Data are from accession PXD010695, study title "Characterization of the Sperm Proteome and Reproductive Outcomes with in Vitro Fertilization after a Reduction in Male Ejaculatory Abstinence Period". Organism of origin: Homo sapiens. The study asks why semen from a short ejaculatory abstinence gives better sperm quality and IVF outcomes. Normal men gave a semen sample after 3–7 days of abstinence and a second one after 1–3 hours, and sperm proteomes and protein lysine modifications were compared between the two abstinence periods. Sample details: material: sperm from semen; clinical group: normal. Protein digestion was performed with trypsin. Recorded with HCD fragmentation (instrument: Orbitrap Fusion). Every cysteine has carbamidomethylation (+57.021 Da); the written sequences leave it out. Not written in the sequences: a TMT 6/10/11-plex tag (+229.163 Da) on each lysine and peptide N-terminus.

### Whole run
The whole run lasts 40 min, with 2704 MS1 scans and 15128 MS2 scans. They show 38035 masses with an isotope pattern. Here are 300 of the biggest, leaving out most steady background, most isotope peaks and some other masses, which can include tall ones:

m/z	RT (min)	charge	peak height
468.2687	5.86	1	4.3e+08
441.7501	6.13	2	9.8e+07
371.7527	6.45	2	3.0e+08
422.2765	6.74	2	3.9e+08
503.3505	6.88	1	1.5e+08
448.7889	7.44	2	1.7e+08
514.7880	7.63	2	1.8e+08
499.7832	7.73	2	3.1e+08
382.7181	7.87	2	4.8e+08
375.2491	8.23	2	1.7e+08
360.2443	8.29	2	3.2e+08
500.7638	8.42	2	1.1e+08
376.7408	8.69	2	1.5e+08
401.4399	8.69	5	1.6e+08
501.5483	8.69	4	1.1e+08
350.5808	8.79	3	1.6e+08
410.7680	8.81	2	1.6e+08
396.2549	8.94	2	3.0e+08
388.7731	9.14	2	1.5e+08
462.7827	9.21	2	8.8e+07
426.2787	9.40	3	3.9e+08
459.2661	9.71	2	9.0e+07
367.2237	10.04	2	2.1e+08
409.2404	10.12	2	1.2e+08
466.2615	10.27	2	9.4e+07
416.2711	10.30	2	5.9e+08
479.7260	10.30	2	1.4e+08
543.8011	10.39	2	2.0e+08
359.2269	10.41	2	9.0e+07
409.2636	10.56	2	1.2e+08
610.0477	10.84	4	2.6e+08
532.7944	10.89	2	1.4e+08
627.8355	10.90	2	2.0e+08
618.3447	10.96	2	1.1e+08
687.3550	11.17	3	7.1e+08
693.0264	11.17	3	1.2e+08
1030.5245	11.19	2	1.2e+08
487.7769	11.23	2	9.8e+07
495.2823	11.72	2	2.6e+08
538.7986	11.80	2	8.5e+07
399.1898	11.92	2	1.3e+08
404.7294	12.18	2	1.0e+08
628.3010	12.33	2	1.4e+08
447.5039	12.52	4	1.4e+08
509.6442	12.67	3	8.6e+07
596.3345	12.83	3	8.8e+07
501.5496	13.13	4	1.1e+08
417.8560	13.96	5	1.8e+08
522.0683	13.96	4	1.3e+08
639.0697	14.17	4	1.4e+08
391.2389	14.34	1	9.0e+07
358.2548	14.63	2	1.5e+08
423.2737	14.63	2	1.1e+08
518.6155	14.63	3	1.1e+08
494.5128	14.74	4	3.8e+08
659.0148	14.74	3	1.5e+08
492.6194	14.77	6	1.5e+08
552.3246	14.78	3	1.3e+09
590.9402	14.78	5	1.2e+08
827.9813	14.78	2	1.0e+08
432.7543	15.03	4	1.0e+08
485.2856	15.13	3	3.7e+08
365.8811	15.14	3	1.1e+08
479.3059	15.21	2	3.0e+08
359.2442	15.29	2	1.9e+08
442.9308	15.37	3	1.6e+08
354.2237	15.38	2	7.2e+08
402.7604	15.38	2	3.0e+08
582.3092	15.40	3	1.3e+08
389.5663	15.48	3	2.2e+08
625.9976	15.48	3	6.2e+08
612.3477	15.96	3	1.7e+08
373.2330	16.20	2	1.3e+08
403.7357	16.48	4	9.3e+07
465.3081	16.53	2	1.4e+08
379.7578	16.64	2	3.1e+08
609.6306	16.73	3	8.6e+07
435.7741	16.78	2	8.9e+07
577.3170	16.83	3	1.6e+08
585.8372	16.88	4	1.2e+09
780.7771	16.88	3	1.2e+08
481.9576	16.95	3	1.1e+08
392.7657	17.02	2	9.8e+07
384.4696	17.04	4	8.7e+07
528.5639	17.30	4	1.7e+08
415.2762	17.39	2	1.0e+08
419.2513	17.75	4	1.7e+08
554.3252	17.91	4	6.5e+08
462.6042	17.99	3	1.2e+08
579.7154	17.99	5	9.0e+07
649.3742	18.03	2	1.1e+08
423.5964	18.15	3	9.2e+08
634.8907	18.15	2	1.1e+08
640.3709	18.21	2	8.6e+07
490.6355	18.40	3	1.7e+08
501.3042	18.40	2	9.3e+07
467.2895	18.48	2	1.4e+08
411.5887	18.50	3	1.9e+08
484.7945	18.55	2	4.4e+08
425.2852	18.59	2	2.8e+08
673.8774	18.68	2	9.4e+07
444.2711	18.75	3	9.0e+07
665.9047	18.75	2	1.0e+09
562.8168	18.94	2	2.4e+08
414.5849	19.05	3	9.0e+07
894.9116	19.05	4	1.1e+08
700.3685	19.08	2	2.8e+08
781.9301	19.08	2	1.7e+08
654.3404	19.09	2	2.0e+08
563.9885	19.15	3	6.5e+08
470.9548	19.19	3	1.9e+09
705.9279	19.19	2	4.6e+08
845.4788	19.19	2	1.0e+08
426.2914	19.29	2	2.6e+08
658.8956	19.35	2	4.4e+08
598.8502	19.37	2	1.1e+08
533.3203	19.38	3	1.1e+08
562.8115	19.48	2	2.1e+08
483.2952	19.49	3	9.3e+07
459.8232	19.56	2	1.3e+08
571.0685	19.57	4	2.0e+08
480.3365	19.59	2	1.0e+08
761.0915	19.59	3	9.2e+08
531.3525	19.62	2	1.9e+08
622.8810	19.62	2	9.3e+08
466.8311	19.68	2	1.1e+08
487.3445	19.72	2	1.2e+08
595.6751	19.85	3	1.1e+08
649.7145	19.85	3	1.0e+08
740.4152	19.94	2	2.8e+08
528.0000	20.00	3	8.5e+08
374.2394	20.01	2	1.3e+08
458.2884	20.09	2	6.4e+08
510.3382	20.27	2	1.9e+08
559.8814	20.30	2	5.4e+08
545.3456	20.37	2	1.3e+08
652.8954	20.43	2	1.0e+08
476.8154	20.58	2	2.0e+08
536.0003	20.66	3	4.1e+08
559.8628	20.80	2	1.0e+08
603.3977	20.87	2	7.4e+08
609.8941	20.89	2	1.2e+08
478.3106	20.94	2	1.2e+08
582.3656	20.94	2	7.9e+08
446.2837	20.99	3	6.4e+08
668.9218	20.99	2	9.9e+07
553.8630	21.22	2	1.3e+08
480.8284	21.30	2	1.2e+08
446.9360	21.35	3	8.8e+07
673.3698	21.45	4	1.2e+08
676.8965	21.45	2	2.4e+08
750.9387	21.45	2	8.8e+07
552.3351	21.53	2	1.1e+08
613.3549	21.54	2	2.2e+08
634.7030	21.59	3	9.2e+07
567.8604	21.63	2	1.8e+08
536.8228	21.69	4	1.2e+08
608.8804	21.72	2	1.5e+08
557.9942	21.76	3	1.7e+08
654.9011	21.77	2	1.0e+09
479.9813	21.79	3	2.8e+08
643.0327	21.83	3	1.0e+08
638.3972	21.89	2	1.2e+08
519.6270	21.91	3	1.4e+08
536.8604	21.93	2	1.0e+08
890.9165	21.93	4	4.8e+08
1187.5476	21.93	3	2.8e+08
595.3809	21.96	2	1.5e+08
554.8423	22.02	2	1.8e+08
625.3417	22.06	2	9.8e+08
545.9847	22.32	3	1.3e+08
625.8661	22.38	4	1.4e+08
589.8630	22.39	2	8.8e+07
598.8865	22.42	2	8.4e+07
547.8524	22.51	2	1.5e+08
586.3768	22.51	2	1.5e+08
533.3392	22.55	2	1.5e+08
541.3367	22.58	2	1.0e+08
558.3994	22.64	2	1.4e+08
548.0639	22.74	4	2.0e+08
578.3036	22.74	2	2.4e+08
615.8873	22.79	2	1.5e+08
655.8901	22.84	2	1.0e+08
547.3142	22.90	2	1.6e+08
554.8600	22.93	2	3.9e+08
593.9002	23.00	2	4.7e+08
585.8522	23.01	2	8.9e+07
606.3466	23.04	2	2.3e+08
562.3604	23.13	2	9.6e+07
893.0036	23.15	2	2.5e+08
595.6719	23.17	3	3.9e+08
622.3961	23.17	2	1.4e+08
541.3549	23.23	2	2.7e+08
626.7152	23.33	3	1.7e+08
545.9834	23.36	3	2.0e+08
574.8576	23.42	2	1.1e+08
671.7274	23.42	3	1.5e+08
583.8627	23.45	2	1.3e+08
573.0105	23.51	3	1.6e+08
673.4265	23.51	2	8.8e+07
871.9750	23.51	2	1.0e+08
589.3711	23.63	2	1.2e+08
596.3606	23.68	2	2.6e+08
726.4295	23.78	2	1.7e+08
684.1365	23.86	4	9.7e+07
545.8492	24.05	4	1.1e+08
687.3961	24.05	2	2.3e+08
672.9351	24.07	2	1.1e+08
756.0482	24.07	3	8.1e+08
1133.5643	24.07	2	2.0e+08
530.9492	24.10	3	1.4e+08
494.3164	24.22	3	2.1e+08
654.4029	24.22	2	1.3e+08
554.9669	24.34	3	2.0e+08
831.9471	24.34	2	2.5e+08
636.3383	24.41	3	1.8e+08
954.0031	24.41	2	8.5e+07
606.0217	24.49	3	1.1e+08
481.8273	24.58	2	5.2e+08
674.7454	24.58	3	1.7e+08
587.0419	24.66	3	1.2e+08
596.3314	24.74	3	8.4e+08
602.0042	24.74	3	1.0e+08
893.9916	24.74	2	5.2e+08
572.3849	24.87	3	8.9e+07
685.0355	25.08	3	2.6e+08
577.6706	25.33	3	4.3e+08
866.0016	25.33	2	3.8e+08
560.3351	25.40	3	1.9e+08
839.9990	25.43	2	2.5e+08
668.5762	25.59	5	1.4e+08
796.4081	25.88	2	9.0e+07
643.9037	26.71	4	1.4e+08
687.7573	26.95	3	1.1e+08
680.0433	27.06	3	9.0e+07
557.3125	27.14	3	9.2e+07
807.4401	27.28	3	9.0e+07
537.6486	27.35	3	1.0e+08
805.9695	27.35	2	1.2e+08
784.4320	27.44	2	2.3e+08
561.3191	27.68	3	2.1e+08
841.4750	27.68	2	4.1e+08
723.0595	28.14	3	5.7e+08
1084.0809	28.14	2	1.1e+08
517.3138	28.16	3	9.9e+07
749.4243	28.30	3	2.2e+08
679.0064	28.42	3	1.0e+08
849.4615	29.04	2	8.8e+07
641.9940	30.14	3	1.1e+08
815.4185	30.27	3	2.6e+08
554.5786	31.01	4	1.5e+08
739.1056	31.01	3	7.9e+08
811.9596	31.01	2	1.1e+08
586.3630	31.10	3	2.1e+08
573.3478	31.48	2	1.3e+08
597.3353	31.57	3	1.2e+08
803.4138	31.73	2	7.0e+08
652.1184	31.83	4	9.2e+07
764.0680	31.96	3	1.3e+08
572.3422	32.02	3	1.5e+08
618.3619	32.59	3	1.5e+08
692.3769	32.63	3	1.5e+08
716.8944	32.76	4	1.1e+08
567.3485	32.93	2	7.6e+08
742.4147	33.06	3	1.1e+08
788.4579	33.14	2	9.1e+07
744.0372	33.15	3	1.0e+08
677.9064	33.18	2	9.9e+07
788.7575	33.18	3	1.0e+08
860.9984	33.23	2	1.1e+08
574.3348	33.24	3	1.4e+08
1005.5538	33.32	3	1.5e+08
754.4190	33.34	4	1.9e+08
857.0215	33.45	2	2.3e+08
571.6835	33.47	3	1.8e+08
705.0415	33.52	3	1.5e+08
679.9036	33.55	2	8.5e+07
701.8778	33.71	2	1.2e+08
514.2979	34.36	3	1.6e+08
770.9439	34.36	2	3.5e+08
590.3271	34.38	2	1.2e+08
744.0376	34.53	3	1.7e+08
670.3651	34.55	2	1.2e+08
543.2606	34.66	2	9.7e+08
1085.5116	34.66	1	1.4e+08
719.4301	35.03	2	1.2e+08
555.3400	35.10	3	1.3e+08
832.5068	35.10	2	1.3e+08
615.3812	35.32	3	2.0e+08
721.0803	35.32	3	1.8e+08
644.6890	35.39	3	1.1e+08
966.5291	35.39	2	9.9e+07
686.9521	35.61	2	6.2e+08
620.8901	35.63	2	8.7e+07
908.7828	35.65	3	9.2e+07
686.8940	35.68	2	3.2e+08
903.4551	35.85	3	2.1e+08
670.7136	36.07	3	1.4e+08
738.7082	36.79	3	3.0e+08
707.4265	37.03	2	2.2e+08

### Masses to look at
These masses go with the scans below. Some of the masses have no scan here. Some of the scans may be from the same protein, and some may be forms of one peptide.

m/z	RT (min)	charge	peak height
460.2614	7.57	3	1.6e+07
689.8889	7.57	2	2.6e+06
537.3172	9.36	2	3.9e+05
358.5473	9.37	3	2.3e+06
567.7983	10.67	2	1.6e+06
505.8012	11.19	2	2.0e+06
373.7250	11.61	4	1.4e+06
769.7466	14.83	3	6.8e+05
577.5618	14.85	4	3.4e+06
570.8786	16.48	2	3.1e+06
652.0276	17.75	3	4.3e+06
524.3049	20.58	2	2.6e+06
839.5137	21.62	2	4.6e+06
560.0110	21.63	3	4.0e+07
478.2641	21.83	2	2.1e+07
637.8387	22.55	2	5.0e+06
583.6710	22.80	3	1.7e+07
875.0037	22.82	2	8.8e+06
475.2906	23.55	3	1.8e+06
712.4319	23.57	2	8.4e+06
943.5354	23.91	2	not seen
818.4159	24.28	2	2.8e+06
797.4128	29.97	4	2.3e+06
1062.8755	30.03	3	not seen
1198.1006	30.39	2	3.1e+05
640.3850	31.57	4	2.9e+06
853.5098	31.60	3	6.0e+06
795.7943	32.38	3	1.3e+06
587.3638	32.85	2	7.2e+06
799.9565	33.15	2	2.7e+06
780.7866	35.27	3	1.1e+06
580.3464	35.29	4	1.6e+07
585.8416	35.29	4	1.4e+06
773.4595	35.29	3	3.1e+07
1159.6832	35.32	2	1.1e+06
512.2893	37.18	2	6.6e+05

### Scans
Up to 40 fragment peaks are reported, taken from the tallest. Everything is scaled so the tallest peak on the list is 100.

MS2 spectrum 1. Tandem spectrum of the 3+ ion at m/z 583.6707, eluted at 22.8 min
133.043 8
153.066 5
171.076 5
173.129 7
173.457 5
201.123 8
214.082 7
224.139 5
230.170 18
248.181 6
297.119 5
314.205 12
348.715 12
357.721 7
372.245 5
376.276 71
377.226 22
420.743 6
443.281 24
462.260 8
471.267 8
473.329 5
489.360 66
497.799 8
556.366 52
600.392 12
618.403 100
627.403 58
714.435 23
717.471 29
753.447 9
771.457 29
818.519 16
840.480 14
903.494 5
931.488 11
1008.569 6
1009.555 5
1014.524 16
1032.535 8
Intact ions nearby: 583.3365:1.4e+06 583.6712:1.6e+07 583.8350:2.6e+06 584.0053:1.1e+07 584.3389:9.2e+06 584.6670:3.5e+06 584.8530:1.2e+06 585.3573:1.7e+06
Labelled peaks: 133.04 [imm. C(cam)] | 173.13 [int TV-CO] | 201.12 [int TV] | 230.17 [whole tag] | 372.25 [b2] | 376.28 [y1] | 443.28 [b3] | 489.36 [y2] | 556.37 [b4] | 600.39 [y3-H2O] | 618.40 [y3] | 627.40 [b5] | 714.44 [b6] | 717.47 [y4] | 753.45 [b7-H2O] | 771.46 [b7] | 818.52 [y5] | 903.49 [a8] | 931.49 [b8] | 1014.52 [b9-H2O] | 1032.54 [b9]
Best hit: AAALASGCTVEIK, near certain
Source protein: Xaa-Arg dipeptidase (PM20D2, Q8IYS1)

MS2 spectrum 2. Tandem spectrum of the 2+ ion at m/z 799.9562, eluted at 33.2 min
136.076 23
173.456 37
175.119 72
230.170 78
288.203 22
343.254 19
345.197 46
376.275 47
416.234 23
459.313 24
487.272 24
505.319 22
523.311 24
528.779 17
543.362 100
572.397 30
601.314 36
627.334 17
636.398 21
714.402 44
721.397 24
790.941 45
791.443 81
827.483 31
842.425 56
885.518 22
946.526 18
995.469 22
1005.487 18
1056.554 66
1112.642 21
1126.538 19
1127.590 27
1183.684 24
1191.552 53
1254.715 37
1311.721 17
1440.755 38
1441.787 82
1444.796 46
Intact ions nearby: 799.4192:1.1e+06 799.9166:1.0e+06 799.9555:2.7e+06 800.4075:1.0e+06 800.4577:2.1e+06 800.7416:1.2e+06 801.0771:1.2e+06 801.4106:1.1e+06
Labelled peaks: 175.12 [y1] | 230.17 [whole tag] | 288.20 [y2] | 345.20 [b1] | 416.23 [b2] | 487.27 [b3] | 543.36 [y5] | 601.31 [b4] | 714.40 [b5] | 791.44 [p-NH3^2+] | 827.48 [b6] | 885.52 [y8] | 1056.55 [b8] | 1112.64 [y10] | 1127.59 [b9] | 1183.68 [y11] | 1254.72 [y12] | 1311.72 [b11]
Best hit: DAANLLNDALAIR, near certain
Source protein: Kinesin light chain 1 (KLC1, Q07866)

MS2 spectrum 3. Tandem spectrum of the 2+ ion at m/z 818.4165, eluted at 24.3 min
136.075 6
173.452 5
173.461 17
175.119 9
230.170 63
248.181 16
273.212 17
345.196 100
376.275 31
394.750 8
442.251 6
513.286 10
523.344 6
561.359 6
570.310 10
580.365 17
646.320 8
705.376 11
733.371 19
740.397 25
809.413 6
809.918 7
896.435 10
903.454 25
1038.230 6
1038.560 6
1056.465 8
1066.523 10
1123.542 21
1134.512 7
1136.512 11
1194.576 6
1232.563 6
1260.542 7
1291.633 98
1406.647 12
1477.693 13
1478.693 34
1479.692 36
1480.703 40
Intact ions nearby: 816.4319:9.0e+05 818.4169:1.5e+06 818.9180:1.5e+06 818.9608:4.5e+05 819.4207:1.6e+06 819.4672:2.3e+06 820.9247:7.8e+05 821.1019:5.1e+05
Labelled peaks: 136.08 [imm. Y] | 230.17 [whole tag] | 345.20 [b1] | 376.28 [y1] | 442.25 [b2] | 513.29 [b3] | 523.34 [y2] | 570.31 [b4] | 580.37 [y3] | 646.32 [y9^2+] | 705.38 [a5] | 733.37 [b5] | 740.40 [y4] | 809.41 [p-H2O^2+] | 809.92 [p-H2O^2+ isotope] | 896.44 [b6] | 903.45 [y5] | 1056.47 [b7] | 1066.52 [y6] | 1123.54 [y7] | 1194.58 [y8] | 1291.63 [y9]
Best hit: DPAGYYCGFK, near certain
Source protein: Proteasome subunit alpha type-6 (PSMA6, P60900)

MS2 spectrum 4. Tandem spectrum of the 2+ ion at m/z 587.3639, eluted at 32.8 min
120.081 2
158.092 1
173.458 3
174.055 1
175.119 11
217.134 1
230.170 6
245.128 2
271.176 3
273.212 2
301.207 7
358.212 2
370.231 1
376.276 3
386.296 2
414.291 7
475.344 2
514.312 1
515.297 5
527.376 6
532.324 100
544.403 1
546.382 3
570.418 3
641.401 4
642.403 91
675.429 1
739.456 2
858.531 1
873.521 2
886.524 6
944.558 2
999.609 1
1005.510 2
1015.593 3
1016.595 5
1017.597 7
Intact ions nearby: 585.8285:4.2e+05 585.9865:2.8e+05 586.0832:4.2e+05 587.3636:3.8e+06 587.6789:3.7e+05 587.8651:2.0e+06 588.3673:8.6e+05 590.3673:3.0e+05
Labelled peaks: 120.08 [imm. F] | 158.09 [y1-NH3] | 175.12 [y1] | 217.13 [int PF-CO] | 230.17 [whole tag] | 245.13 [int PF] | 271.18 [y2-NH3] | 273.21 [a1] | 301.21 [b1] | 358.21 [int PFL] | 386.30 [a2] | 414.29 [b2] | 514.31 [y4-H2O] | 515.30 [y4-NH3] | 527.38 [b3] | 532.32 [y4] | 642.40 [b4] | 739.46 [b5] | 858.53 [a6] | 873.52 [y7] | 886.52 [b6] | 999.61 [b7]
Best hit: ALLDPFLR, near certain
Source protein: Coiled-coil domain-containing protein 188 (CCDC188, H7C350)

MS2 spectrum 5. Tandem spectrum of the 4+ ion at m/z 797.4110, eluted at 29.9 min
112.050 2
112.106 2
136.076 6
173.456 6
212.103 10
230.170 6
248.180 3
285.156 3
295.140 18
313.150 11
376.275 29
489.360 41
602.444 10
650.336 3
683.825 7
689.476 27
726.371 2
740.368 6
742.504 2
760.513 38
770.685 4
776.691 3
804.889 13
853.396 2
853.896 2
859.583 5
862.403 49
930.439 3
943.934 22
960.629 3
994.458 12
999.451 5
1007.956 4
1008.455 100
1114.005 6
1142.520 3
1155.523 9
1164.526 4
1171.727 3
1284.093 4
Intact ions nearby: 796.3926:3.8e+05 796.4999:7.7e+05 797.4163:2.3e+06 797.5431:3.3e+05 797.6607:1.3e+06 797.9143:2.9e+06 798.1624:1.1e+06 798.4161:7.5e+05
Labelled peaks: 136.08 [imm. Y] | 212.10 [int PN] | 230.17 [whole tag] | 295.14 [int PNT-H2O] | 313.15 [int PNT] | 376.28 [y1] | 489.36 [y2] | 602.44 [y3] | 650.34 [b4] | 683.83 [b10^2+] | 689.48 [y4] | 740.37 [b11^2+] | 742.50 [y5-H2O] | 760.51 [y5] | 804.89 [b12^2+] | 853.40 [b13-H2O^2+] | 853.90 [b13-NH3^2+] | 859.58 [y6] | 862.40 [b13^2+] | 943.93 [b14^2+] | 960.63 [y7] | 999.45 [b15-H2O^2+] | 1008.46 [b15^2+] | 1114.01 [b17^2+] | 1155.52 [b18-H2O^2+] | 1164.53 [b18^2+] | 1171.73 [y9] | 1284.09 [b21-H2O^2+]
Best hit: AAYDREESTNLEDYEPNTVASLLK, near certain
Source protein: RalA-binding protein 1 (RALBP1, Q15311)

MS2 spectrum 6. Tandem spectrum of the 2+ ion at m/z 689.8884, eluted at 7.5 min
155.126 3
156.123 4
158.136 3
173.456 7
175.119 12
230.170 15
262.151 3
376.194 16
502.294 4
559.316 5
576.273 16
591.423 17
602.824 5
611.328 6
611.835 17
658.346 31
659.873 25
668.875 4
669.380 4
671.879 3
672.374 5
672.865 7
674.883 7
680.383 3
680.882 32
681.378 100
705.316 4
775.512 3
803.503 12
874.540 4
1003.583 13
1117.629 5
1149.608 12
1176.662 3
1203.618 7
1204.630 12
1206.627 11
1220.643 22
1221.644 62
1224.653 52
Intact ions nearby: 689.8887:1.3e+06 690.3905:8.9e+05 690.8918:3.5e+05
Labelled peaks: 175.12 [y1] | 230.17 [whole tag] | 262.15 [y2] | 376.19 [y3] | 502.29 [b5^2+] | 559.32 [b6^2+] | 576.27 [y5] | 680.88 [p-H2O^2+] | 681.38 [p-NH3^2+] | 705.32 [y6] | 775.51 [a3] | 803.50 [b3] | 874.54 [b4] | 1003.58 [b5] | 1117.63 [b6]
Best hit: SKEAENSR, near certain
Source protein: Outer dense fiber protein 2 (ODF2, Q5BJF6)

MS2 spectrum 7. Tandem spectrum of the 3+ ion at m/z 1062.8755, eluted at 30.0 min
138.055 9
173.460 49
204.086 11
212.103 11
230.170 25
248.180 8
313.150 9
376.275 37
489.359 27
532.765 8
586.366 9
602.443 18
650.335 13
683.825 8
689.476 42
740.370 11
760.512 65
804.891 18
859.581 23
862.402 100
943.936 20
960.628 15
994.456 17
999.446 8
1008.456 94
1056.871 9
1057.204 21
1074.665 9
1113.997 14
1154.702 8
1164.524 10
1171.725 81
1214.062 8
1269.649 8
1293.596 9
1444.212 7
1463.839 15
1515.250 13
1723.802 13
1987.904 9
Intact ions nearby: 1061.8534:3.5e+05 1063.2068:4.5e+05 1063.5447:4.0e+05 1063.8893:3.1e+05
Same neutral mass as scan 5, in a different charge state and at about the same time. The peaks in common include scan 5's y1, y2, y3, y4, y5, y6, y7 and y9.
Labelled peaks: 212.10 [int PN] | 230.17 [whole tag] | 313.15 [int PNT] | 376.28 [y1] | 489.36 [y2] | 532.77 [b7^2+] | 586.37 [y9^2+] | 602.44 [y3] | 650.34 [b4] | 683.83 [b10^2+] | 689.48 [y4] | 740.37 [b11^2+] | 760.51 [y5] | 804.89 [b12^2+] | 859.58 [y6] | 862.40 [b13^2+] | 943.94 [b14^2+] | 960.63 [y7] | 999.45 [b15-H2O^2+] | 1008.46 [b15^2+] | 1056.87 [p-H2O^3+] | 1057.20 [p-NH3^3+] | 1074.67 [y8] | 1114.00 [b17^2+] | 1154.70 [y9-NH3] | 1164.52 [b18^2+] | 1171.73 [y9] | 1214.06 [b19^2+] | 1463.84 [y11] | 1723.80 [b13]
Best hit: AAYDREESTNLEDYEPNTVASLLK, near certain
Source protein: RalA-binding protein 1 (RALBP1, Q15311)

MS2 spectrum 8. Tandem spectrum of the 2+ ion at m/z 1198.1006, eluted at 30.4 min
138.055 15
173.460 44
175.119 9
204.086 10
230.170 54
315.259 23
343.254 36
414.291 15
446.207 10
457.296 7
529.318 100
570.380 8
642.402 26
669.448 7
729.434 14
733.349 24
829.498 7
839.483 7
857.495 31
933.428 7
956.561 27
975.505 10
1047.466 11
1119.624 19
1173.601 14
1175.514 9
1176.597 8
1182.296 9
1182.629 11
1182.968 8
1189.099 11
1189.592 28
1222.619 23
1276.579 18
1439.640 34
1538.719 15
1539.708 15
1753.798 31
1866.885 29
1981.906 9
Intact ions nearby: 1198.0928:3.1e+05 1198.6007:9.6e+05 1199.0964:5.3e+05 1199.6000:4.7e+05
Labelled peaks: 230.17 [whole tag] | 315.26 [a1] | 343.25 [b1] | 414.29 [b2] | 446.21 [y4] | 529.32 [b3] | 642.40 [b4] | 729.43 [b5] | 733.35 [y6] | 829.50 [a6] | 839.48 [b6-H2O] | 857.50 [b6] | 933.43 [y8] | 956.56 [b7] | 975.51 [b15^2+] | 1047.47 [y9] | 1119.62 [b8] | 1189.10 [p-H2O^2+] | 1189.59 [p-NH3^2+] | 1276.58 [y11] | 1439.64 [y12] | 1538.72 [y13] | 1753.80 [y15] | 1866.89 [y16] | 1981.91 [y17]
Best hit: IADISQVYTQNAEMRPLGC, near certain
Source protein: Proteasome subunit alpha type-6 (PSMA6, P60900)

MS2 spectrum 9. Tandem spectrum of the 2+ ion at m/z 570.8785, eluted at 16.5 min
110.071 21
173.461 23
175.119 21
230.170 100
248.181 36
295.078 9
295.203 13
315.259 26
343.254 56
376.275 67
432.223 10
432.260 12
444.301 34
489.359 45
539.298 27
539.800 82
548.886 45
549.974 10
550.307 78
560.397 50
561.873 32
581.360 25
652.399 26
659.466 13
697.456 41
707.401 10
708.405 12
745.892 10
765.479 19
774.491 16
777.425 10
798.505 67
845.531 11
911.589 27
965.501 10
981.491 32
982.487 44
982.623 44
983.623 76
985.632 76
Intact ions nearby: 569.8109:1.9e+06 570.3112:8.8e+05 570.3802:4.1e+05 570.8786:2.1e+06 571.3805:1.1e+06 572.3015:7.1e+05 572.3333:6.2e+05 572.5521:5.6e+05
Labelled peaks: no ion series assigned
Best hit: unknown

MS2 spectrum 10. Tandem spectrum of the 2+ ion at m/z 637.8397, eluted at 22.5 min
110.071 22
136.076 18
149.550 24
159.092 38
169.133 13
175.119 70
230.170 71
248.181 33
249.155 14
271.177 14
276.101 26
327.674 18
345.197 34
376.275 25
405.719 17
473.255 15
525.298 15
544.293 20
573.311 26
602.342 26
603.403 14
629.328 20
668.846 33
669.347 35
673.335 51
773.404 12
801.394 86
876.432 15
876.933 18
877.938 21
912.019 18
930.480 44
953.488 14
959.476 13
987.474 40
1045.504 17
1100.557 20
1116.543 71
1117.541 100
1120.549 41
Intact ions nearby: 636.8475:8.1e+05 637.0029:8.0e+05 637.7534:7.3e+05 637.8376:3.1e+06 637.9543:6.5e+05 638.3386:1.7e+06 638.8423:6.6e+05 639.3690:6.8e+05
Labelled peaks: 159.09 [imm. W] | 175.12 [y1] | 230.17 [whole tag] | 271.18 [y2-NH3] | 345.20 [b1] | 473.26 [b2] | 544.29 [b3] | 602.34 [y4] | 629.33 [p-NH3^2+] | 673.34 [b4] | 773.40 [a5] | 801.39 [b5] | 930.48 [y7] | 959.48 [a6] | 987.47 [b6] | 1100.56 [b7]
Best hit: DQAEQWLR, near certain
Source protein: Actin filament-associated protein 1-like 2 (AFAP1L2, Q8N4X5)

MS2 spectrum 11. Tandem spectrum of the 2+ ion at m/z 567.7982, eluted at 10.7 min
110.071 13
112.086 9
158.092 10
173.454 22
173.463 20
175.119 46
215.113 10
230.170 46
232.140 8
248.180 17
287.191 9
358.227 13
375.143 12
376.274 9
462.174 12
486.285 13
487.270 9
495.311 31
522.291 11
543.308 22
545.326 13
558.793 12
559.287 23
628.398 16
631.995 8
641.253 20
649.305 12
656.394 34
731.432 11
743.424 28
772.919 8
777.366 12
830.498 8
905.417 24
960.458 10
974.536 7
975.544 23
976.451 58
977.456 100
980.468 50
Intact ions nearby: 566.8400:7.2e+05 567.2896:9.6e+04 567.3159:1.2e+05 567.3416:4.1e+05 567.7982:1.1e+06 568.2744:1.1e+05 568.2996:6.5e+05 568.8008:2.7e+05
Labelled peaks: 112.09 [imm. R-NH3] | 158.09 [y1-NH3] | 175.12 [y1] | 215.11 [y2-NH3] | 230.17 [whole tag] | 232.14 [y2] | 287.19 [b1] | 358.23 [b2] | 375.14 [y3-NH3] | 462.17 [y4-NH3] | 486.29 [b3] | 543.31 [b4] | 558.79 [p-H2O^2+] | 559.29 [p-NH3^2+] | 628.40 [a5] | 649.31 [y6] | 656.39 [b5] | 743.42 [b6] | 777.37 [y7]
Best hit: GAQGISCGR, near certain
Source protein: Enhancer of mRNA-decapping protein 3 (EDC3, Q96F86)

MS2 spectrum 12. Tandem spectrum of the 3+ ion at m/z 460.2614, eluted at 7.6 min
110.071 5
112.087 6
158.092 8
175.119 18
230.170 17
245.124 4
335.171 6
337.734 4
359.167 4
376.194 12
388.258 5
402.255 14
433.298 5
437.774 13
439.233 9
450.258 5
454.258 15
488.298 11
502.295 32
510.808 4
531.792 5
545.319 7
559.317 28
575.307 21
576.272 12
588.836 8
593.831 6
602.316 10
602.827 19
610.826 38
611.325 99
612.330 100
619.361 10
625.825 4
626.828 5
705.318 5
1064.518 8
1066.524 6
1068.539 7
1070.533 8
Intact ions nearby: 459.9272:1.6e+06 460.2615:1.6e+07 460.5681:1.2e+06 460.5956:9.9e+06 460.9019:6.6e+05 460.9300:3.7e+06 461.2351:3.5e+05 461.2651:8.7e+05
Same neutral mass as scan 6, in a different charge state and at about the same time. The peaks in common include scan 6's b5^2+, b6^2+, y1, y3, y5 and y6.
Labelled peaks: 112.09 [imm. R-NH3] | 158.09 [y1-NH3] | 175.12 [y1] | 230.17 [whole tag] | 245.12 [y2-NH3] | 337.73 [b2^2+] | 359.17 [y3-NH3] | 376.19 [y3] | 402.26 [b3^2+] | 437.77 [b4^2+] | 454.26 [p-H2O^3+] | 502.30 [b5^2+] | 531.79 [y7^2+] | 559.32 [b6^2+] | 576.27 [y5] | 593.83 [b7-H2O^2+] | 602.83 [b7^2+] | 705.32 [y6]
Best hit: SKEAENSR, near certain
Source protein: Outer dense fiber protein 2 (ODF2, Q5BJF6)

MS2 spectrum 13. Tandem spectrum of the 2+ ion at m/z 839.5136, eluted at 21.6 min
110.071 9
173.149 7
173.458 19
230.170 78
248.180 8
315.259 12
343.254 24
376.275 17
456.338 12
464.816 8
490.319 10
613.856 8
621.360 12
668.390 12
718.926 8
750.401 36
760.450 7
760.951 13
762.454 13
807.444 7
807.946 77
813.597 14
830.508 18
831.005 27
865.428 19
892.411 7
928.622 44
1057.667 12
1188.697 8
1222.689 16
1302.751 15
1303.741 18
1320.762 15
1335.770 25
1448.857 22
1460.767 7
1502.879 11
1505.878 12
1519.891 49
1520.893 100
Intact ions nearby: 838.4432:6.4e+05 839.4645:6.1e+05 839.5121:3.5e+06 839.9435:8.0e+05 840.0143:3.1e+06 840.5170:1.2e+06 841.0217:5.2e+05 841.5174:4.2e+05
Labelled peaks: 230.17 [whole tag] | 315.26 [a1] | 343.25 [b1] | 376.28 [y1] | 456.34 [b2] | 464.82 [b4^2+] | 490.32 [y2] | 621.36 [y3] | 668.39 [y7^2+] | 750.40 [y4] | 813.60 [b3] | 830.51 [p-H2O^2+] | 831.01 [p-NH3^2+] | 865.43 [y5] | 928.62 [b4] | 1057.67 [b5] | 1188.70 [b6] | 1222.69 [y6] | 1302.75 [b7] | 1335.77 [y7]
Best hit: ILKDEMNK, near certain
Source protein: Outer dense fiber protein 2 (ODF2, Q5BJF6)

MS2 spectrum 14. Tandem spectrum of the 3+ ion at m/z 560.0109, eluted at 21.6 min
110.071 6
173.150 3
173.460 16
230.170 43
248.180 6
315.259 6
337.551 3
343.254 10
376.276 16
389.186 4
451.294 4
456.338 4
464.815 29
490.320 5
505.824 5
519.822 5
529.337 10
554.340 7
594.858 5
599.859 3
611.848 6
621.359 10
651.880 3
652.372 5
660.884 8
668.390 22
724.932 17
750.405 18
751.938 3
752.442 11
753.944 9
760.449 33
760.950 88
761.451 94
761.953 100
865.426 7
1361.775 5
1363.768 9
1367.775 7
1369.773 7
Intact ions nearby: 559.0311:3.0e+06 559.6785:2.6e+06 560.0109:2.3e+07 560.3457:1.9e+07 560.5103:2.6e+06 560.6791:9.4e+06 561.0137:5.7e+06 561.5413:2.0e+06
Same neutral mass as scan 13, in a different charge state and at about the same time. Shared peaks include scan 13's b2, b4^2+, y1, y2, y3, y4, y5 and y7^2+.
Labelled peaks: 230.17 [whole tag] | 315.26 [a1] | 343.25 [b1] | 376.28 [y1] | 456.34 [b2] | 464.82 [b4^2+] | 490.32 [y2] | 529.34 [b5^2+] | 554.34 [p-NH3^3+] | 594.86 [b6^2+] | 611.85 [y6^2+] | 621.36 [y3] | 651.88 [b7^2+] | 668.39 [y7^2+] | 750.41 [y4] | 865.43 [y5]
Best hit: ILKDEMNK, near certain
Source protein: Outer dense fiber protein 2 (ODF2, Q5BJF6)

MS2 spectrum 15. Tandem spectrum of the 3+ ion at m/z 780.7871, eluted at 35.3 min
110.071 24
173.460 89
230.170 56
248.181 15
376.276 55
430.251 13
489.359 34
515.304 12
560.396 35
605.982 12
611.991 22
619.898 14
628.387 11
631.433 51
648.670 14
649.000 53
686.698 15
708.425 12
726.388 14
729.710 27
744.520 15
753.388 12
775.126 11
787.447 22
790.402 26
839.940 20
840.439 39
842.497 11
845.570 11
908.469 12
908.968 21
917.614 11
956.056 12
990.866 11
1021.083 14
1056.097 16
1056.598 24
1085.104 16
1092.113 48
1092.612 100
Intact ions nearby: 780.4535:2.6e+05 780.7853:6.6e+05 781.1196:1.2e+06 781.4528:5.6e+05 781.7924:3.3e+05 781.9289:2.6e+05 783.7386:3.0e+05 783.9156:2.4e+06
Labelled peaks: 230.17 [whole tag] | 376.28 [y1] | 430.25 [b2] | 489.36 [y2] | 619.90 [y6^2+] | 956.06 [y12^2+]
Best hit: AEVEAIMEQLKELK + a sodium ion in place of a proton (+21.982 Da) (site open), toss-up
Source protein: Outer dense fiber protein 2 (ODF2, Q5BJF6), if the peptide is right

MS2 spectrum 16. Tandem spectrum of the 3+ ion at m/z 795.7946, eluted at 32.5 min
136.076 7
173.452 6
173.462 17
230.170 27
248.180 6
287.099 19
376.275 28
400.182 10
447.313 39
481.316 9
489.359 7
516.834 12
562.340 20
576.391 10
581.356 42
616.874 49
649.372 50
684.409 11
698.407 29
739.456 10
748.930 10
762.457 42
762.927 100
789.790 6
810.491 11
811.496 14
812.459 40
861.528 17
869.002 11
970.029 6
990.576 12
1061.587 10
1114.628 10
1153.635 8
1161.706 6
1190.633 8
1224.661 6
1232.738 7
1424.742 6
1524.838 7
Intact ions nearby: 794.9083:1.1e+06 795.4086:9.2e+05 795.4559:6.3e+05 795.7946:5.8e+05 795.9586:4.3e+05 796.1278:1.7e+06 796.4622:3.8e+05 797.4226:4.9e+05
Labelled peaks: 136.08 [imm. Y] | 230.17 [whole tag] | 376.28 [y1] | 447.31 [y2] | 481.32 [b4^2+] | 516.83 [b5^2+] | 562.34 [y3] | 581.36 [b6^2+] | 616.87 [b7^2+] | 649.37 [y4] | 698.41 [b8^2+] | 762.46 [y5] | 762.93 [b9^2+] | 789.79 [p-H2O^3+] | 812.46 [b10^2+] | 861.53 [y6] | 869.00 [b11^2+] | 970.03 [b13^2+] | 990.58 [y7] | 1153.64 [y8] | 1161.71 [b6] | 1224.66 [y9] | 1232.74 [b7] | 1424.74 [y11] | 1524.84 [b9]
Best hit: FKQVAEAYEVLSDAK, near certain
Source protein: DnaJ homolog subfamily B member 6 (DNAJB6, O75190) (or a close relative)

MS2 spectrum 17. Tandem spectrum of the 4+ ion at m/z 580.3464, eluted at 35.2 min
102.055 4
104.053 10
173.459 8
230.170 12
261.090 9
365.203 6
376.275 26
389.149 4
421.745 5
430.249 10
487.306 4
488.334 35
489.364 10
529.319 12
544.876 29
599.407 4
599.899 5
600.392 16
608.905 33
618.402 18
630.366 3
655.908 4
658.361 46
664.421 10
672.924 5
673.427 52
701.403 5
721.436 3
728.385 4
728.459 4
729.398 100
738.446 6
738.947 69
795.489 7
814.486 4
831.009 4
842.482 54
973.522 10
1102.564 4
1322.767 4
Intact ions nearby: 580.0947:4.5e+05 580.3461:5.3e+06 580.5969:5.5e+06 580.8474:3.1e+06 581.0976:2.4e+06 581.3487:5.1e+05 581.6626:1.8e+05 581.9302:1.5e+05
Labelled peaks: 102.06 [imm. E] | 104.05 [imm. M] | 230.17 [whole tag] | 261.09 [int ME] | 376.28 [y1] | 389.15 [int MEQ] | 430.25 [b2] | 487.31 [int KE] | 488.33 [y4^2+] | 489.36 [y2] | 529.32 [b3] | 544.88 [y5^2+] | 599.41 [int QLK] | 599.90 [y6-H2O^2+] | 600.39 [y3-H2O] | 608.91 [y6^2+] | 618.40 [y3] | 630.37 [a4] | 658.36 [b4] | 664.42 [y7-H2O^2+] | 673.43 [y7^2+] | 701.40 [a5] | 729.40 [b5] | 738.95 [y8^2+] | 795.49 [y9^2+] | 814.49 [a6] | 831.01 [y10^2+] | 842.48 [b6] | 973.52 [b7] | 1102.56 [b8]
Best hit: AEVEAIMEQLKELK, near certain
Source protein: Outer dense fiber protein 2 (ODF2, Q5BJF6)

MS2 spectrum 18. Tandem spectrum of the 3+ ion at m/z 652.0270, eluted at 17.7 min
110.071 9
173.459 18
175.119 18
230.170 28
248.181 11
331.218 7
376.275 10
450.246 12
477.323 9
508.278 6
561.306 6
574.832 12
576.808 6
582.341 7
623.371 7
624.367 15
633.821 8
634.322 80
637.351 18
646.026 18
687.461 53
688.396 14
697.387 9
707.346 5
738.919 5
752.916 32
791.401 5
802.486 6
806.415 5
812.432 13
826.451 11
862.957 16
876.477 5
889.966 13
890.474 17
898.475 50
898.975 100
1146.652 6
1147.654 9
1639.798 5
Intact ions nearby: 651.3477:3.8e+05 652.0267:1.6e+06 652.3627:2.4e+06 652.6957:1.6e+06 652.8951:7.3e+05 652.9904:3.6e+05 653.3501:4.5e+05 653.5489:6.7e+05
Labelled peaks: 175.12 [y1] | 230.17 [whole tag] | 331.22 [b1] | 450.25 [y3] | 561.31 [b3] | 574.83 [b6^2+] | 582.34 [y7^2+] | 624.37 [b7^2+] | 646.03 [p-H2O^3+] | 688.40 [b8^2+] | 697.39 [y9^2+] | 707.35 [y5] | 752.92 [b9^2+] | 791.40 [b5] | 806.42 [y6] | 812.43 [y11^2+] | 826.45 [b10^2+] | 890.47 [b11^2+] | 1146.65 [y7-NH3]
Best hit: TTETEKVQEFQR, near certain
Source protein: RalA-binding protein 1 (RALBP1, Q15311)

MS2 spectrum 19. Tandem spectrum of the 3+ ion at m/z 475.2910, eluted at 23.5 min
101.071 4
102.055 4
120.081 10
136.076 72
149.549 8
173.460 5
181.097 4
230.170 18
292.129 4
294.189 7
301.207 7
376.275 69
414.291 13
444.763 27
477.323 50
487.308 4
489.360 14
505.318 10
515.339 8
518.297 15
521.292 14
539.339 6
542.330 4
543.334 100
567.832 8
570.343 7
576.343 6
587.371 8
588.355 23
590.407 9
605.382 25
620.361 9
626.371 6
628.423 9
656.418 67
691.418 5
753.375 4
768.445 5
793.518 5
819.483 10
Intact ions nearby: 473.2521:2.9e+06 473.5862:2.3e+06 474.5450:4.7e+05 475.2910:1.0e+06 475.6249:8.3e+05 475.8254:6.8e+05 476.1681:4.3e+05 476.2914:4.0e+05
Labelled peaks: 101.07 [imm. Q] | 102.06 [imm. E] | 136.08 [imm. Y] | 230.17 [whole tag] | 292.13 [int YQ] | 294.19 [y3-H2O^2+] | 301.21 [b1] | 376.28 [y1] | 414.29 [b2] | 477.32 [y2] | 515.34 [a3] | 543.33 [b3] | 587.37 [y3-H2O] | 588.36 [y3-NH3] | 605.38 [y3] | 628.42 [a4] | 656.42 [b4] | 768.45 [y4] | 819.48 [b5]
Best hit: ALEIYQTK, near certain
Source protein: Kinesin light chain 1 (KLC1, Q07866)

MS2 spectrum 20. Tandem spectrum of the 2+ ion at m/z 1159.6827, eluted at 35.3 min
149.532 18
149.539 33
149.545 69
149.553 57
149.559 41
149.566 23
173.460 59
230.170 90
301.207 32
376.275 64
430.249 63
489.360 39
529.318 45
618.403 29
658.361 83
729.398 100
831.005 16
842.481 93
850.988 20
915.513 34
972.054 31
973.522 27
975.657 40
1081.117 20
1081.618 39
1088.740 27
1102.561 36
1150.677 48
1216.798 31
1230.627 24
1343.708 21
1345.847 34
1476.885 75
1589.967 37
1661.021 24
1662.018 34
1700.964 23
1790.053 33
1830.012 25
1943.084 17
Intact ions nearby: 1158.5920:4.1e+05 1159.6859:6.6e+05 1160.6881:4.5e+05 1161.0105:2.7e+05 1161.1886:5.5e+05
Same neutral mass as scan 17, at another charge and at about the same time. Shared peaks include scan 17's b5, b6, b7, b8, y1, y2, y3 and y10^2+.
Labelled peaks: 230.17 [whole tag] | 301.21 [b1] | 376.28 [y1] | 430.25 [b2] | 489.36 [y2] | 529.32 [b3] | 618.40 [y3] | 658.36 [b4] | 729.40 [b5] | 831.01 [y10^2+] | 842.48 [b6] | 850.99 [b11^2+] | 915.51 [b12^2+] | 972.05 [b13^2+] | 973.52 [b7] | 975.66 [y4] | 1088.74 [y5] | 1102.56 [b8] | 1150.68 [p-H2O^2+] | 1216.80 [y6] | 1230.63 [b9] | 1343.71 [b10] | 1345.85 [y7] | 1476.89 [y8] | 1589.97 [y9] | 1661.02 [y10] | 1662.02 [y10 isotope] | 1700.96 [b11] | 1790.05 [y11] | 1830.01 [b12] | 1943.08 [b13]
Best hit: AEVEAIMEQLKELK, near certain
Source protein: Outer dense fiber protein 2 (ODF2, Q5BJF6)

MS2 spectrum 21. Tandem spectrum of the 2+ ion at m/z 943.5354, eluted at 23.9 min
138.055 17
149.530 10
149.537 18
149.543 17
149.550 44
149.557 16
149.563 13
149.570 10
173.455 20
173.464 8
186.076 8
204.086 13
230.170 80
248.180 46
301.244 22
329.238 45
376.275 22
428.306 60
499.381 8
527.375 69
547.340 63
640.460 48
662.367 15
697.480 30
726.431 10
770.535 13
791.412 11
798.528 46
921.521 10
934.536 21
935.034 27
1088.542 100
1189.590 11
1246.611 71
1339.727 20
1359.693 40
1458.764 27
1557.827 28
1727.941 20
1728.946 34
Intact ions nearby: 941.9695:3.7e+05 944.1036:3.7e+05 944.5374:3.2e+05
Labelled peaks: 230.17 [whole tag] | 301.24 [a1] | 329.24 [b1] | 376.28 [y1] | 428.31 [b2] | 499.38 [a3] | 527.38 [b3] | 547.34 [y4] | 640.46 [b4] | 662.37 [y5] | 697.48 [b5] | 770.54 [a6] | 791.41 [y6] | 798.53 [b6] | 934.54 [p-H2O^2+] | 935.03 [p-H2O^2+ isotope] | 1088.54 [y9] | 1189.59 [y10] | 1246.61 [y11] | 1339.73 [b11] | 1359.69 [y12] | 1458.76 [y13] | 1557.83 [y14]
Best hit: VVVLGTPAEEDGGGK, near certain
Source protein: Xaa-Arg dipeptidase (PM20D2, Q8IYS1)

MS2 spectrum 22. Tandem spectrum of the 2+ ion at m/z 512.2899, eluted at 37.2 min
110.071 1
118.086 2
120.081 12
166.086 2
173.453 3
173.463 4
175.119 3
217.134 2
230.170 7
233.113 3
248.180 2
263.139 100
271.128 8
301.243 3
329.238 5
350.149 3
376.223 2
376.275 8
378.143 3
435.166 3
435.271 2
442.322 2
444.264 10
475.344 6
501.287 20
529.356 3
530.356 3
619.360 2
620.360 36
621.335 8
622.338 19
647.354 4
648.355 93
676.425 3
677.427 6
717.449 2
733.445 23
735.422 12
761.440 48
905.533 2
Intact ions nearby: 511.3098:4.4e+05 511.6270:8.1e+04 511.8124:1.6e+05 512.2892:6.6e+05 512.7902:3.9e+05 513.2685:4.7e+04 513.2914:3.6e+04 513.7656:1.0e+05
Labelled peaks: 120.08 [imm. F] | 166.09 [y1] | 230.17 [whole tag] | 263.14 [y2] | 301.24 [a1] | 329.24 [b1] | 376.22 [y3] | 444.26 [b2] | 501.29 [b3] | 620.36 [a4] | 648.36 [b4] | 733.45 [a5] | 761.44 [b5]
Best hit: VDGFLPF, very likely
Source protein: Coiled-coil domain-containing protein 188 (CCDC188, H7C350)

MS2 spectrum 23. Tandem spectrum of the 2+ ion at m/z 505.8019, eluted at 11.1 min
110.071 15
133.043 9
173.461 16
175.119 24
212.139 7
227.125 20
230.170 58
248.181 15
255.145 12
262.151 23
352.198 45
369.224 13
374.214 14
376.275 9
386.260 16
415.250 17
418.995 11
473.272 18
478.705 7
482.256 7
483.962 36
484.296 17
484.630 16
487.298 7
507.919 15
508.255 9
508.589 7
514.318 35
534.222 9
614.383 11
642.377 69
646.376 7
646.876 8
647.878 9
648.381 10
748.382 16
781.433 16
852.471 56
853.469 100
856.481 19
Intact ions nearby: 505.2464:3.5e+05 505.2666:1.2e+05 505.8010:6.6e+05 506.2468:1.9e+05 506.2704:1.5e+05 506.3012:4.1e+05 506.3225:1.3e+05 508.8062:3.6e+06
Labelled peaks: 175.12 [y1] | 230.17 [whole tag] | 255.15 [y2-NH3] | 352.20 [y3-NH3] | 369.22 [y3] | 415.25 [b3] | 514.32 [b4] | 614.38 [a5] | 642.38 [b5]
Best hit: GGAVQPPR, near certain
Source protein: RalA-binding protein 1 (RALBP1, Q15311)

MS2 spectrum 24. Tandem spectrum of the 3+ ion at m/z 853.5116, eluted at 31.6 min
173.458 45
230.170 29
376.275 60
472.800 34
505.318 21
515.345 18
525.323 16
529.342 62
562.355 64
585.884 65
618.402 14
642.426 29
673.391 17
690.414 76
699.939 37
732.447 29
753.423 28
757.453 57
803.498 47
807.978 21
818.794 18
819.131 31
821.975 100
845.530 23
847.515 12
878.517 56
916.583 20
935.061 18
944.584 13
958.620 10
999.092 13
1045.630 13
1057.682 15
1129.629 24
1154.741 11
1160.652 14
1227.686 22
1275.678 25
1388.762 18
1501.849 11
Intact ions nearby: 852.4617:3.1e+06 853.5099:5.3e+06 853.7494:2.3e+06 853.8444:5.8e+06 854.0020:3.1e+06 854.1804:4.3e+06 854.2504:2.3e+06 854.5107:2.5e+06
Labelled peaks: 230.17 [whole tag] | 376.28 [y1] | 472.80 [b4^2+] | 529.34 [b5^2+] | 562.36 [y2] | 585.88 [b6^2+] | 642.43 [b7^2+] | 673.39 [y3-NH3] | 690.41 [y3] | 699.94 [b8^2+] | 757.45 [b9^2+] | 803.50 [y4] | 821.98 [b10^2+] | 847.52 [p-H2O^3+] | 878.52 [b11^2+] | 916.58 [y5] | 935.06 [b12^2+] | 944.58 [b4] | 999.09 [b13^2+] | 1045.63 [y6] | 1057.68 [b5] | 1160.65 [y7] | 1275.68 [y8] | 1388.76 [y9] | 1501.85 [y10]
Best hit: KQQTIILDDELIQWK, near certain
Source protein: Signal transducer and activator of transcription 5A (STAT5A, P42229) (or a close relative)

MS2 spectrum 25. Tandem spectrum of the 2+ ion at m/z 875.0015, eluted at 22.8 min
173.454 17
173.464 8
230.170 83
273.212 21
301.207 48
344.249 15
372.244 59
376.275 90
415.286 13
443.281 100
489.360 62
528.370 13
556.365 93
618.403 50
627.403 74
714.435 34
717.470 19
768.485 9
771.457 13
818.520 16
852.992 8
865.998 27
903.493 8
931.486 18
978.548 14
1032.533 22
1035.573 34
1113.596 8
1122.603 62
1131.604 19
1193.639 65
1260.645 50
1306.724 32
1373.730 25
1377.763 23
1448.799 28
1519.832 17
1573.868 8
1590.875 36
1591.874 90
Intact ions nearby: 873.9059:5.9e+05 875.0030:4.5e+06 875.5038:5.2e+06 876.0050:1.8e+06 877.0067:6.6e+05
Same neutral mass as scan 1, in a different charge state and at about the same time. Shared peaks include scan 1's b7, b8, b9, y1, y2, y3, y4 and y5.
Labelled peaks: 230.17 [whole tag] | 273.21 [a1] | 301.21 [b1] | 344.25 [a2] | 372.24 [b2] | 376.28 [y1] | 415.29 [a3] | 443.28 [b3] | 489.36 [y2] | 528.37 [a4] | 556.37 [b4] | 618.40 [y3] | 627.40 [b5] | 714.44 [b6] | 717.47 [y4] | 771.46 [b7] | 818.52 [y5] | 866.00 [p-H2O^2+] | 903.49 [a8] | 931.49 [b8] | 978.55 [y6] | 1032.53 [b9] | 1035.57 [y7] | 1113.60 [b10-H2O] | 1122.60 [y8] | 1131.60 [b10] | 1193.64 [y9] | 1260.65 [b11] | 1306.72 [y10] | 1373.73 [b12] | 1377.76 [y11] | 1448.80 [y12]
Best hit: AAALASGCTVEIK, near certain
Source protein: Xaa-Arg dipeptidase (PM20D2, Q8IYS1)

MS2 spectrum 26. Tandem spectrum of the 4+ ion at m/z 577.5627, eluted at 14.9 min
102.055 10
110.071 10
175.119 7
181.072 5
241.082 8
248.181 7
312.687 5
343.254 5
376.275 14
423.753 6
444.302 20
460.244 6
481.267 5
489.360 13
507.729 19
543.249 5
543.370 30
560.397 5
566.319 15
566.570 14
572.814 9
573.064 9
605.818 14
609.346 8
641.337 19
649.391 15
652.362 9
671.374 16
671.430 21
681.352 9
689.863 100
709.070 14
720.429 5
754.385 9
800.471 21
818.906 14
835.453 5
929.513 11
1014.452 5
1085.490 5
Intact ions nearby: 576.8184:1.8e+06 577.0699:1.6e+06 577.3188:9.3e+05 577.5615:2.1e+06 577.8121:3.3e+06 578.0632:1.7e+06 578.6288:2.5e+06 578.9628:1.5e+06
Labelled peaks: 102.06 [imm. E] | 110.07 [imm. H] | 175.12 [y1] | 343.25 [b1] | 444.30 [b2] | 460.24 [y12^3+] | 543.37 [b3] | 573.06 [p-H2O^4+] | 605.82 [y10^2+] | 609.35 [y5] | 641.34 [y11^2+] | 671.43 [b4] | 681.35 [y12-NH3^2+] | 689.86 [y12^2+] | 754.39 [y13^2+] | 800.47 [b5] | 818.91 [y14^2+] | 929.51 [b6]
Best hit: LTVQEEPATTNREPSHIR, near certain
Source protein: Glutathione S-transferase C-terminal domain-containing protein (GSTCD, Q8NEC7)

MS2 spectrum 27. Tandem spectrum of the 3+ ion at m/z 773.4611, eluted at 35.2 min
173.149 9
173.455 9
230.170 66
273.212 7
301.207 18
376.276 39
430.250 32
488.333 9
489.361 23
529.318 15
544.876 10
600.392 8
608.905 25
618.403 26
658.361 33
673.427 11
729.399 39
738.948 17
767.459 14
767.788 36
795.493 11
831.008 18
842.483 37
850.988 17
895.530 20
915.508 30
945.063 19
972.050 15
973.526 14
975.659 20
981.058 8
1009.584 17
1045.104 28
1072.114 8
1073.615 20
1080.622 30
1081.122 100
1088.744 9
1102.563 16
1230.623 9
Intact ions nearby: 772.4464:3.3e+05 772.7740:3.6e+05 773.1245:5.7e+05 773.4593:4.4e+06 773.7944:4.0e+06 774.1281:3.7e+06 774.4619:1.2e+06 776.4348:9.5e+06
The same neutral mass as scan 17, in a different charge state and at about the same time. Recurring here: scan 17's y3, y4^2+, y5^2+, y6^2+, y7^2+, y8^2+, y9^2+ and y10^2+.
Labelled peaks: 230.17 [whole tag] | 273.21 [a1] | 301.21 [b1] | 376.28 [y1] | 430.25 [b2] | 488.33 [y4^2+] | 489.36 [y2] | 529.32 [b3] | 544.88 [y5^2+] | 600.39 [y3-H2O] | 608.91 [y6^2+] | 618.40 [y3] | 658.36 [b4] | 673.43 [y7^2+] | 729.40 [b5] | 738.95 [y8^2+] | 767.46 [p-H2O^3+] | 767.79 [p-NH3^3+] | 795.49 [y9^2+] | 831.01 [y10^2+] | 842.48 [b6] | 850.99 [b11^2+] | 895.53 [y11^2+] | 915.51 [b12^2+] | 945.06 [y12^2+] | 972.05 [b13^2+] | 973.53 [b7] | 975.66 [y4] | 1009.58 [y13^2+] | 1088.74 [y5] | 1102.56 [b8] | 1230.62 [b9]
Best hit: AEVEAIMEQLKELK, near certain
Source protein: Outer dense fiber protein 2 (ODF2, Q5BJF6)

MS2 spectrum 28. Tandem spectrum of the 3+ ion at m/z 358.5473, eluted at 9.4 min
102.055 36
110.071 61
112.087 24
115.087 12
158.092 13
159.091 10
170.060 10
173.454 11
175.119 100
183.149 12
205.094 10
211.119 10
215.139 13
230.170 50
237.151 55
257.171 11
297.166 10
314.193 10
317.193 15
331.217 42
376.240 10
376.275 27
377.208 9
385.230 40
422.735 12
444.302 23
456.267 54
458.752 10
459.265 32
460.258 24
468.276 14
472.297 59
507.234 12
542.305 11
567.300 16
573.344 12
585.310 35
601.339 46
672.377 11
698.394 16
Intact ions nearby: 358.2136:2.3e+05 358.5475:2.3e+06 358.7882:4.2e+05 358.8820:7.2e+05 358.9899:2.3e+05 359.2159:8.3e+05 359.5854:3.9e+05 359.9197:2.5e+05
Labelled peaks: 102.06 [imm. E] | 112.09 [imm. R-NH3] | 158.09 [y1-NH3] | 175.12 [y1] | 230.17 [whole tag] | 237.15 [y4^2+] | 314.19 [y2-NH3] | 331.22 [y2] | 385.23 [y3-NH3] | 444.30 [a2] | 456.27 [y4-NH3] | 472.30 [b2] | 573.34 [a3] | 585.31 [y5-NH3] | 601.34 [b3] | 672.38 [b4] | 698.39 [y6-NH3]
Best hit: EIEAARR, near certain
Source protein: Outer dense fiber protein 2 (ODF2, Q5BJF6) (or a close relative)

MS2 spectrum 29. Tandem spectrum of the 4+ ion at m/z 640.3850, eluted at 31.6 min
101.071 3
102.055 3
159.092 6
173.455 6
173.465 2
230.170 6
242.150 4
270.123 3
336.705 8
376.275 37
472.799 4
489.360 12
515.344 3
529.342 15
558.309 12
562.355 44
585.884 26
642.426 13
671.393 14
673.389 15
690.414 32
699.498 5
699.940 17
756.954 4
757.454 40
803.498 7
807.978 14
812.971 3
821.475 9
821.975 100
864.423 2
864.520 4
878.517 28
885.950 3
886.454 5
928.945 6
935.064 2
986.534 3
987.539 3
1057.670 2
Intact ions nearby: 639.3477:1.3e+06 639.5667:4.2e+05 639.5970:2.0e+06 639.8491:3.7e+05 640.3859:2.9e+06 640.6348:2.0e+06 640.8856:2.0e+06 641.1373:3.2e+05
The same neutral mass as scan 24, at another charge and at about the same time. The peaks in common include scan 24's b9^2+, b10^2+, b11^2+, b12^2+, y1, y2, y3 and y4.
Labelled peaks: 101.07 [imm. Q] | 102.06 [imm. E] | 159.09 [imm. W] | 230.17 [whole tag] | 242.15 [int IQ] | 376.28 [y1] | 472.80 [b4^2+] | 529.34 [b5^2+] | 562.36 [y2] | 585.88 [b6^2+] | 642.43 [b7^2+] | 673.39 [y3-NH3] | 690.41 [y3] | 699.94 [b8^2+] | 757.45 [b9^2+] | 803.50 [y4] | 812.97 [b10-H2O^2+] | 821.98 [b10^2+] | 878.52 [b11^2+] | 935.06 [b12^2+] | 1057.67 [b5]
Best hit: KQQTIILDDELIQWK, near certain
Source protein: Signal transducer and activator of transcription 5A (STAT5A, P42229) (or a close relative)
Another precursor seems to contribute: NVDLLSDMVQEHDEPILK/4 at m/z 639.10, with 489.36 [y2] | 558.31 [b3] | 671.39 [b4] | 699.50 [y4] | 986.53 [b7]

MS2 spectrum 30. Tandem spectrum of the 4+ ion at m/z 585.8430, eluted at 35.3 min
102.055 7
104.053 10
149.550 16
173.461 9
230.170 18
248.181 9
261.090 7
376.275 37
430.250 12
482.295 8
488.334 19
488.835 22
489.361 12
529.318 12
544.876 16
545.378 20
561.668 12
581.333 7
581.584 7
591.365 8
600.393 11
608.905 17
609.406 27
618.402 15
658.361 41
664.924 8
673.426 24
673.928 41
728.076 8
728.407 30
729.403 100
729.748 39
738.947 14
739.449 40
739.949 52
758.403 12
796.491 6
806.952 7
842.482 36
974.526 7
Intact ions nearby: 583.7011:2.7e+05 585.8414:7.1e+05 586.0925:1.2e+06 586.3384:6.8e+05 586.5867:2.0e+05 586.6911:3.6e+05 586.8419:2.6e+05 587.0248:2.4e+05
Relative to scan 27, the neutral mass is about 21.98 Da heavier. Recurring here: that scan's b5, b6, y1, y2, y3, y4^2+, y5^2+ and y6^2+.
Labelled peaks: 102.06 [imm. E] | 104.05 [imm. M] | 230.17 [whole tag] | 376.28 [y1] | 430.25 [b2] | 488.33 [y4^2+] | 488.84 [y4^2+ isotope] | 489.36 [y2] | 529.32 [b3] | 544.88 [y5^2+] | 545.38 [y5^2+ isotope] | 561.67 [y10^3+] | 581.33 [p-H2O^4+] | 581.58 [p-NH3^4+] | 600.39 [y3-H2O] | 608.91 [y6^2+] | 618.40 [y3] | 658.36 [b4] | 729.40 [b5] | 842.48 [b6] | 974.53 [b13-NH3^2+]
Best hit: AEVEAIMEQLKELK, carrying a sodium ion in place of a proton (+21.982 Da) at an undetermined site, very likely
Source protein: Outer dense fiber protein 2 (ODF2, Q5BJF6)

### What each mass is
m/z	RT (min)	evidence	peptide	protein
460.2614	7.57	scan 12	SKEAENSR	ODF2
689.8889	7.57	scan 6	SKEAENSR	ODF2
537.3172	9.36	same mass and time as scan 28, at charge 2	EIEAARR	ODF2 (or a close relative)
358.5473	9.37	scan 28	EIEAARR	ODF2 (or a close relative)
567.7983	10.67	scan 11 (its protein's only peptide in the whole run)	GAQGISCGR	EDC3 (rests on one peptide)
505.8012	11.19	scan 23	GGAVQPPR	RALBP1
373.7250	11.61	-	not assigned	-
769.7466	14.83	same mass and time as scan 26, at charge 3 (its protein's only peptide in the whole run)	LTVQEEPATTNREPSHIR	GSTCD (rests on one peptide)
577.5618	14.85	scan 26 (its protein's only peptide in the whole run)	LTVQEEPATTNREPSHIR	GSTCD (rests on one peptide)
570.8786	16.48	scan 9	not assigned	-
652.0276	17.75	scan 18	TTETEKVQEFQR	RALBP1
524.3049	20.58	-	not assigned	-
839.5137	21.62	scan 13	ILKDEMNK	ODF2
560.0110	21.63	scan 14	ILKDEMNK	ODF2
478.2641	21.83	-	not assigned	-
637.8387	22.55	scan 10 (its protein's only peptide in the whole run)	DQAEQWLR	AFAP1L2 (rests on one peptide)
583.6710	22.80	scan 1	AAALASGCTVEIK	PM20D2
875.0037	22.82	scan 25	AAALASGCTVEIK	PM20D2
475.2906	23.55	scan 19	ALEIYQTK	KLC1
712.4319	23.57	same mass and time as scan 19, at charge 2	ALEIYQTK	KLC1
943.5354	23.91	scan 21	VVVLGTPAEEDGGGK	PM20D2
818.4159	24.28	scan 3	DPAGYYCGFK	PSMA6
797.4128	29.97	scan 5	AAYDREESTNLEDYEPNTVASLLK	RALBP1
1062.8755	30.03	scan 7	AAYDREESTNLEDYEPNTVASLLK	RALBP1
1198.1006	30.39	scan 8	IADISQVYTQNAEMRPLGC	PSMA6
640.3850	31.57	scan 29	KQQTIILDDELIQWK	STAT5A (or a close relative)
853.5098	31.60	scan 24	KQQTIILDDELIQWK	STAT5A (or a close relative)
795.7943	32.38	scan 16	FKQVAEAYEVLSDAK	DNAJB6 (or a close relative)
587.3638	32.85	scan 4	ALLDPFLR	CCDC188
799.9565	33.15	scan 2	DAANLLNDALAIR	KLC1
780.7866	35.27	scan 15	AEVEAIMEQLKELK + a sodium ion in place of a proton (+21.982 Da) (site open) (only a guess)	ODF2, if the peptide is right
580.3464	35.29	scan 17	AEVEAIMEQLKELK	ODF2
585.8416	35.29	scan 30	AEVEAIMEQLKELK and a sodium ion in place of a proton (+21.982 Da), position not fixed by the fragments	ODF2
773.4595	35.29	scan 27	AEVEAIMEQLKELK	ODF2
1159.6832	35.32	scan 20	AEVEAIMEQLKELK	ODF2
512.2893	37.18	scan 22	VDGFLPF	CCDC188

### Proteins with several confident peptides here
- Scans 1, 21 and 25: 2 peptides of Xaa-Arg dipeptidase (PM20D2, Q8IYS1). These scans cover residues 156-170 and 296-308 of its 436 residues.
- Scans 2 and 19: 2 peptides of Kinesin light chain 1 (KLC1, Q07866). These scans cover residues 273-285 and 365-372 of its 573 residues.
- Scans 3 and 8: 2 peptides of Proteasome subunit alpha type-6 (PSMA6, P60900). These scans cover residues 118-136 and 155-164 of its 246 residues.
- Scans 4 and 22: 2 peptides of Coiled-coil domain-containing protein 188 (CCDC188, H7C350). These scans cover residues 386-393 and 396-402 of its 402 residues.
- Scans 5, 7, 18 and 23: 3 peptides of RalA-binding protein 1 (RALBP1, Q15311). These scans cover residues 245-268, 294-305 and 615-622 of its 655 residues.
- Scans 6, 12, 13, 14, 17, 20, 27, 28 and 30: 4 peptides of Outer dense fiber protein 2 (ODF2, Q5BJF6). These scans cover residues 355-362, 379-392 and 573-587 of its 829 residues. 1 of the peptides could also come from a close relative. Scan 15 may belong here too.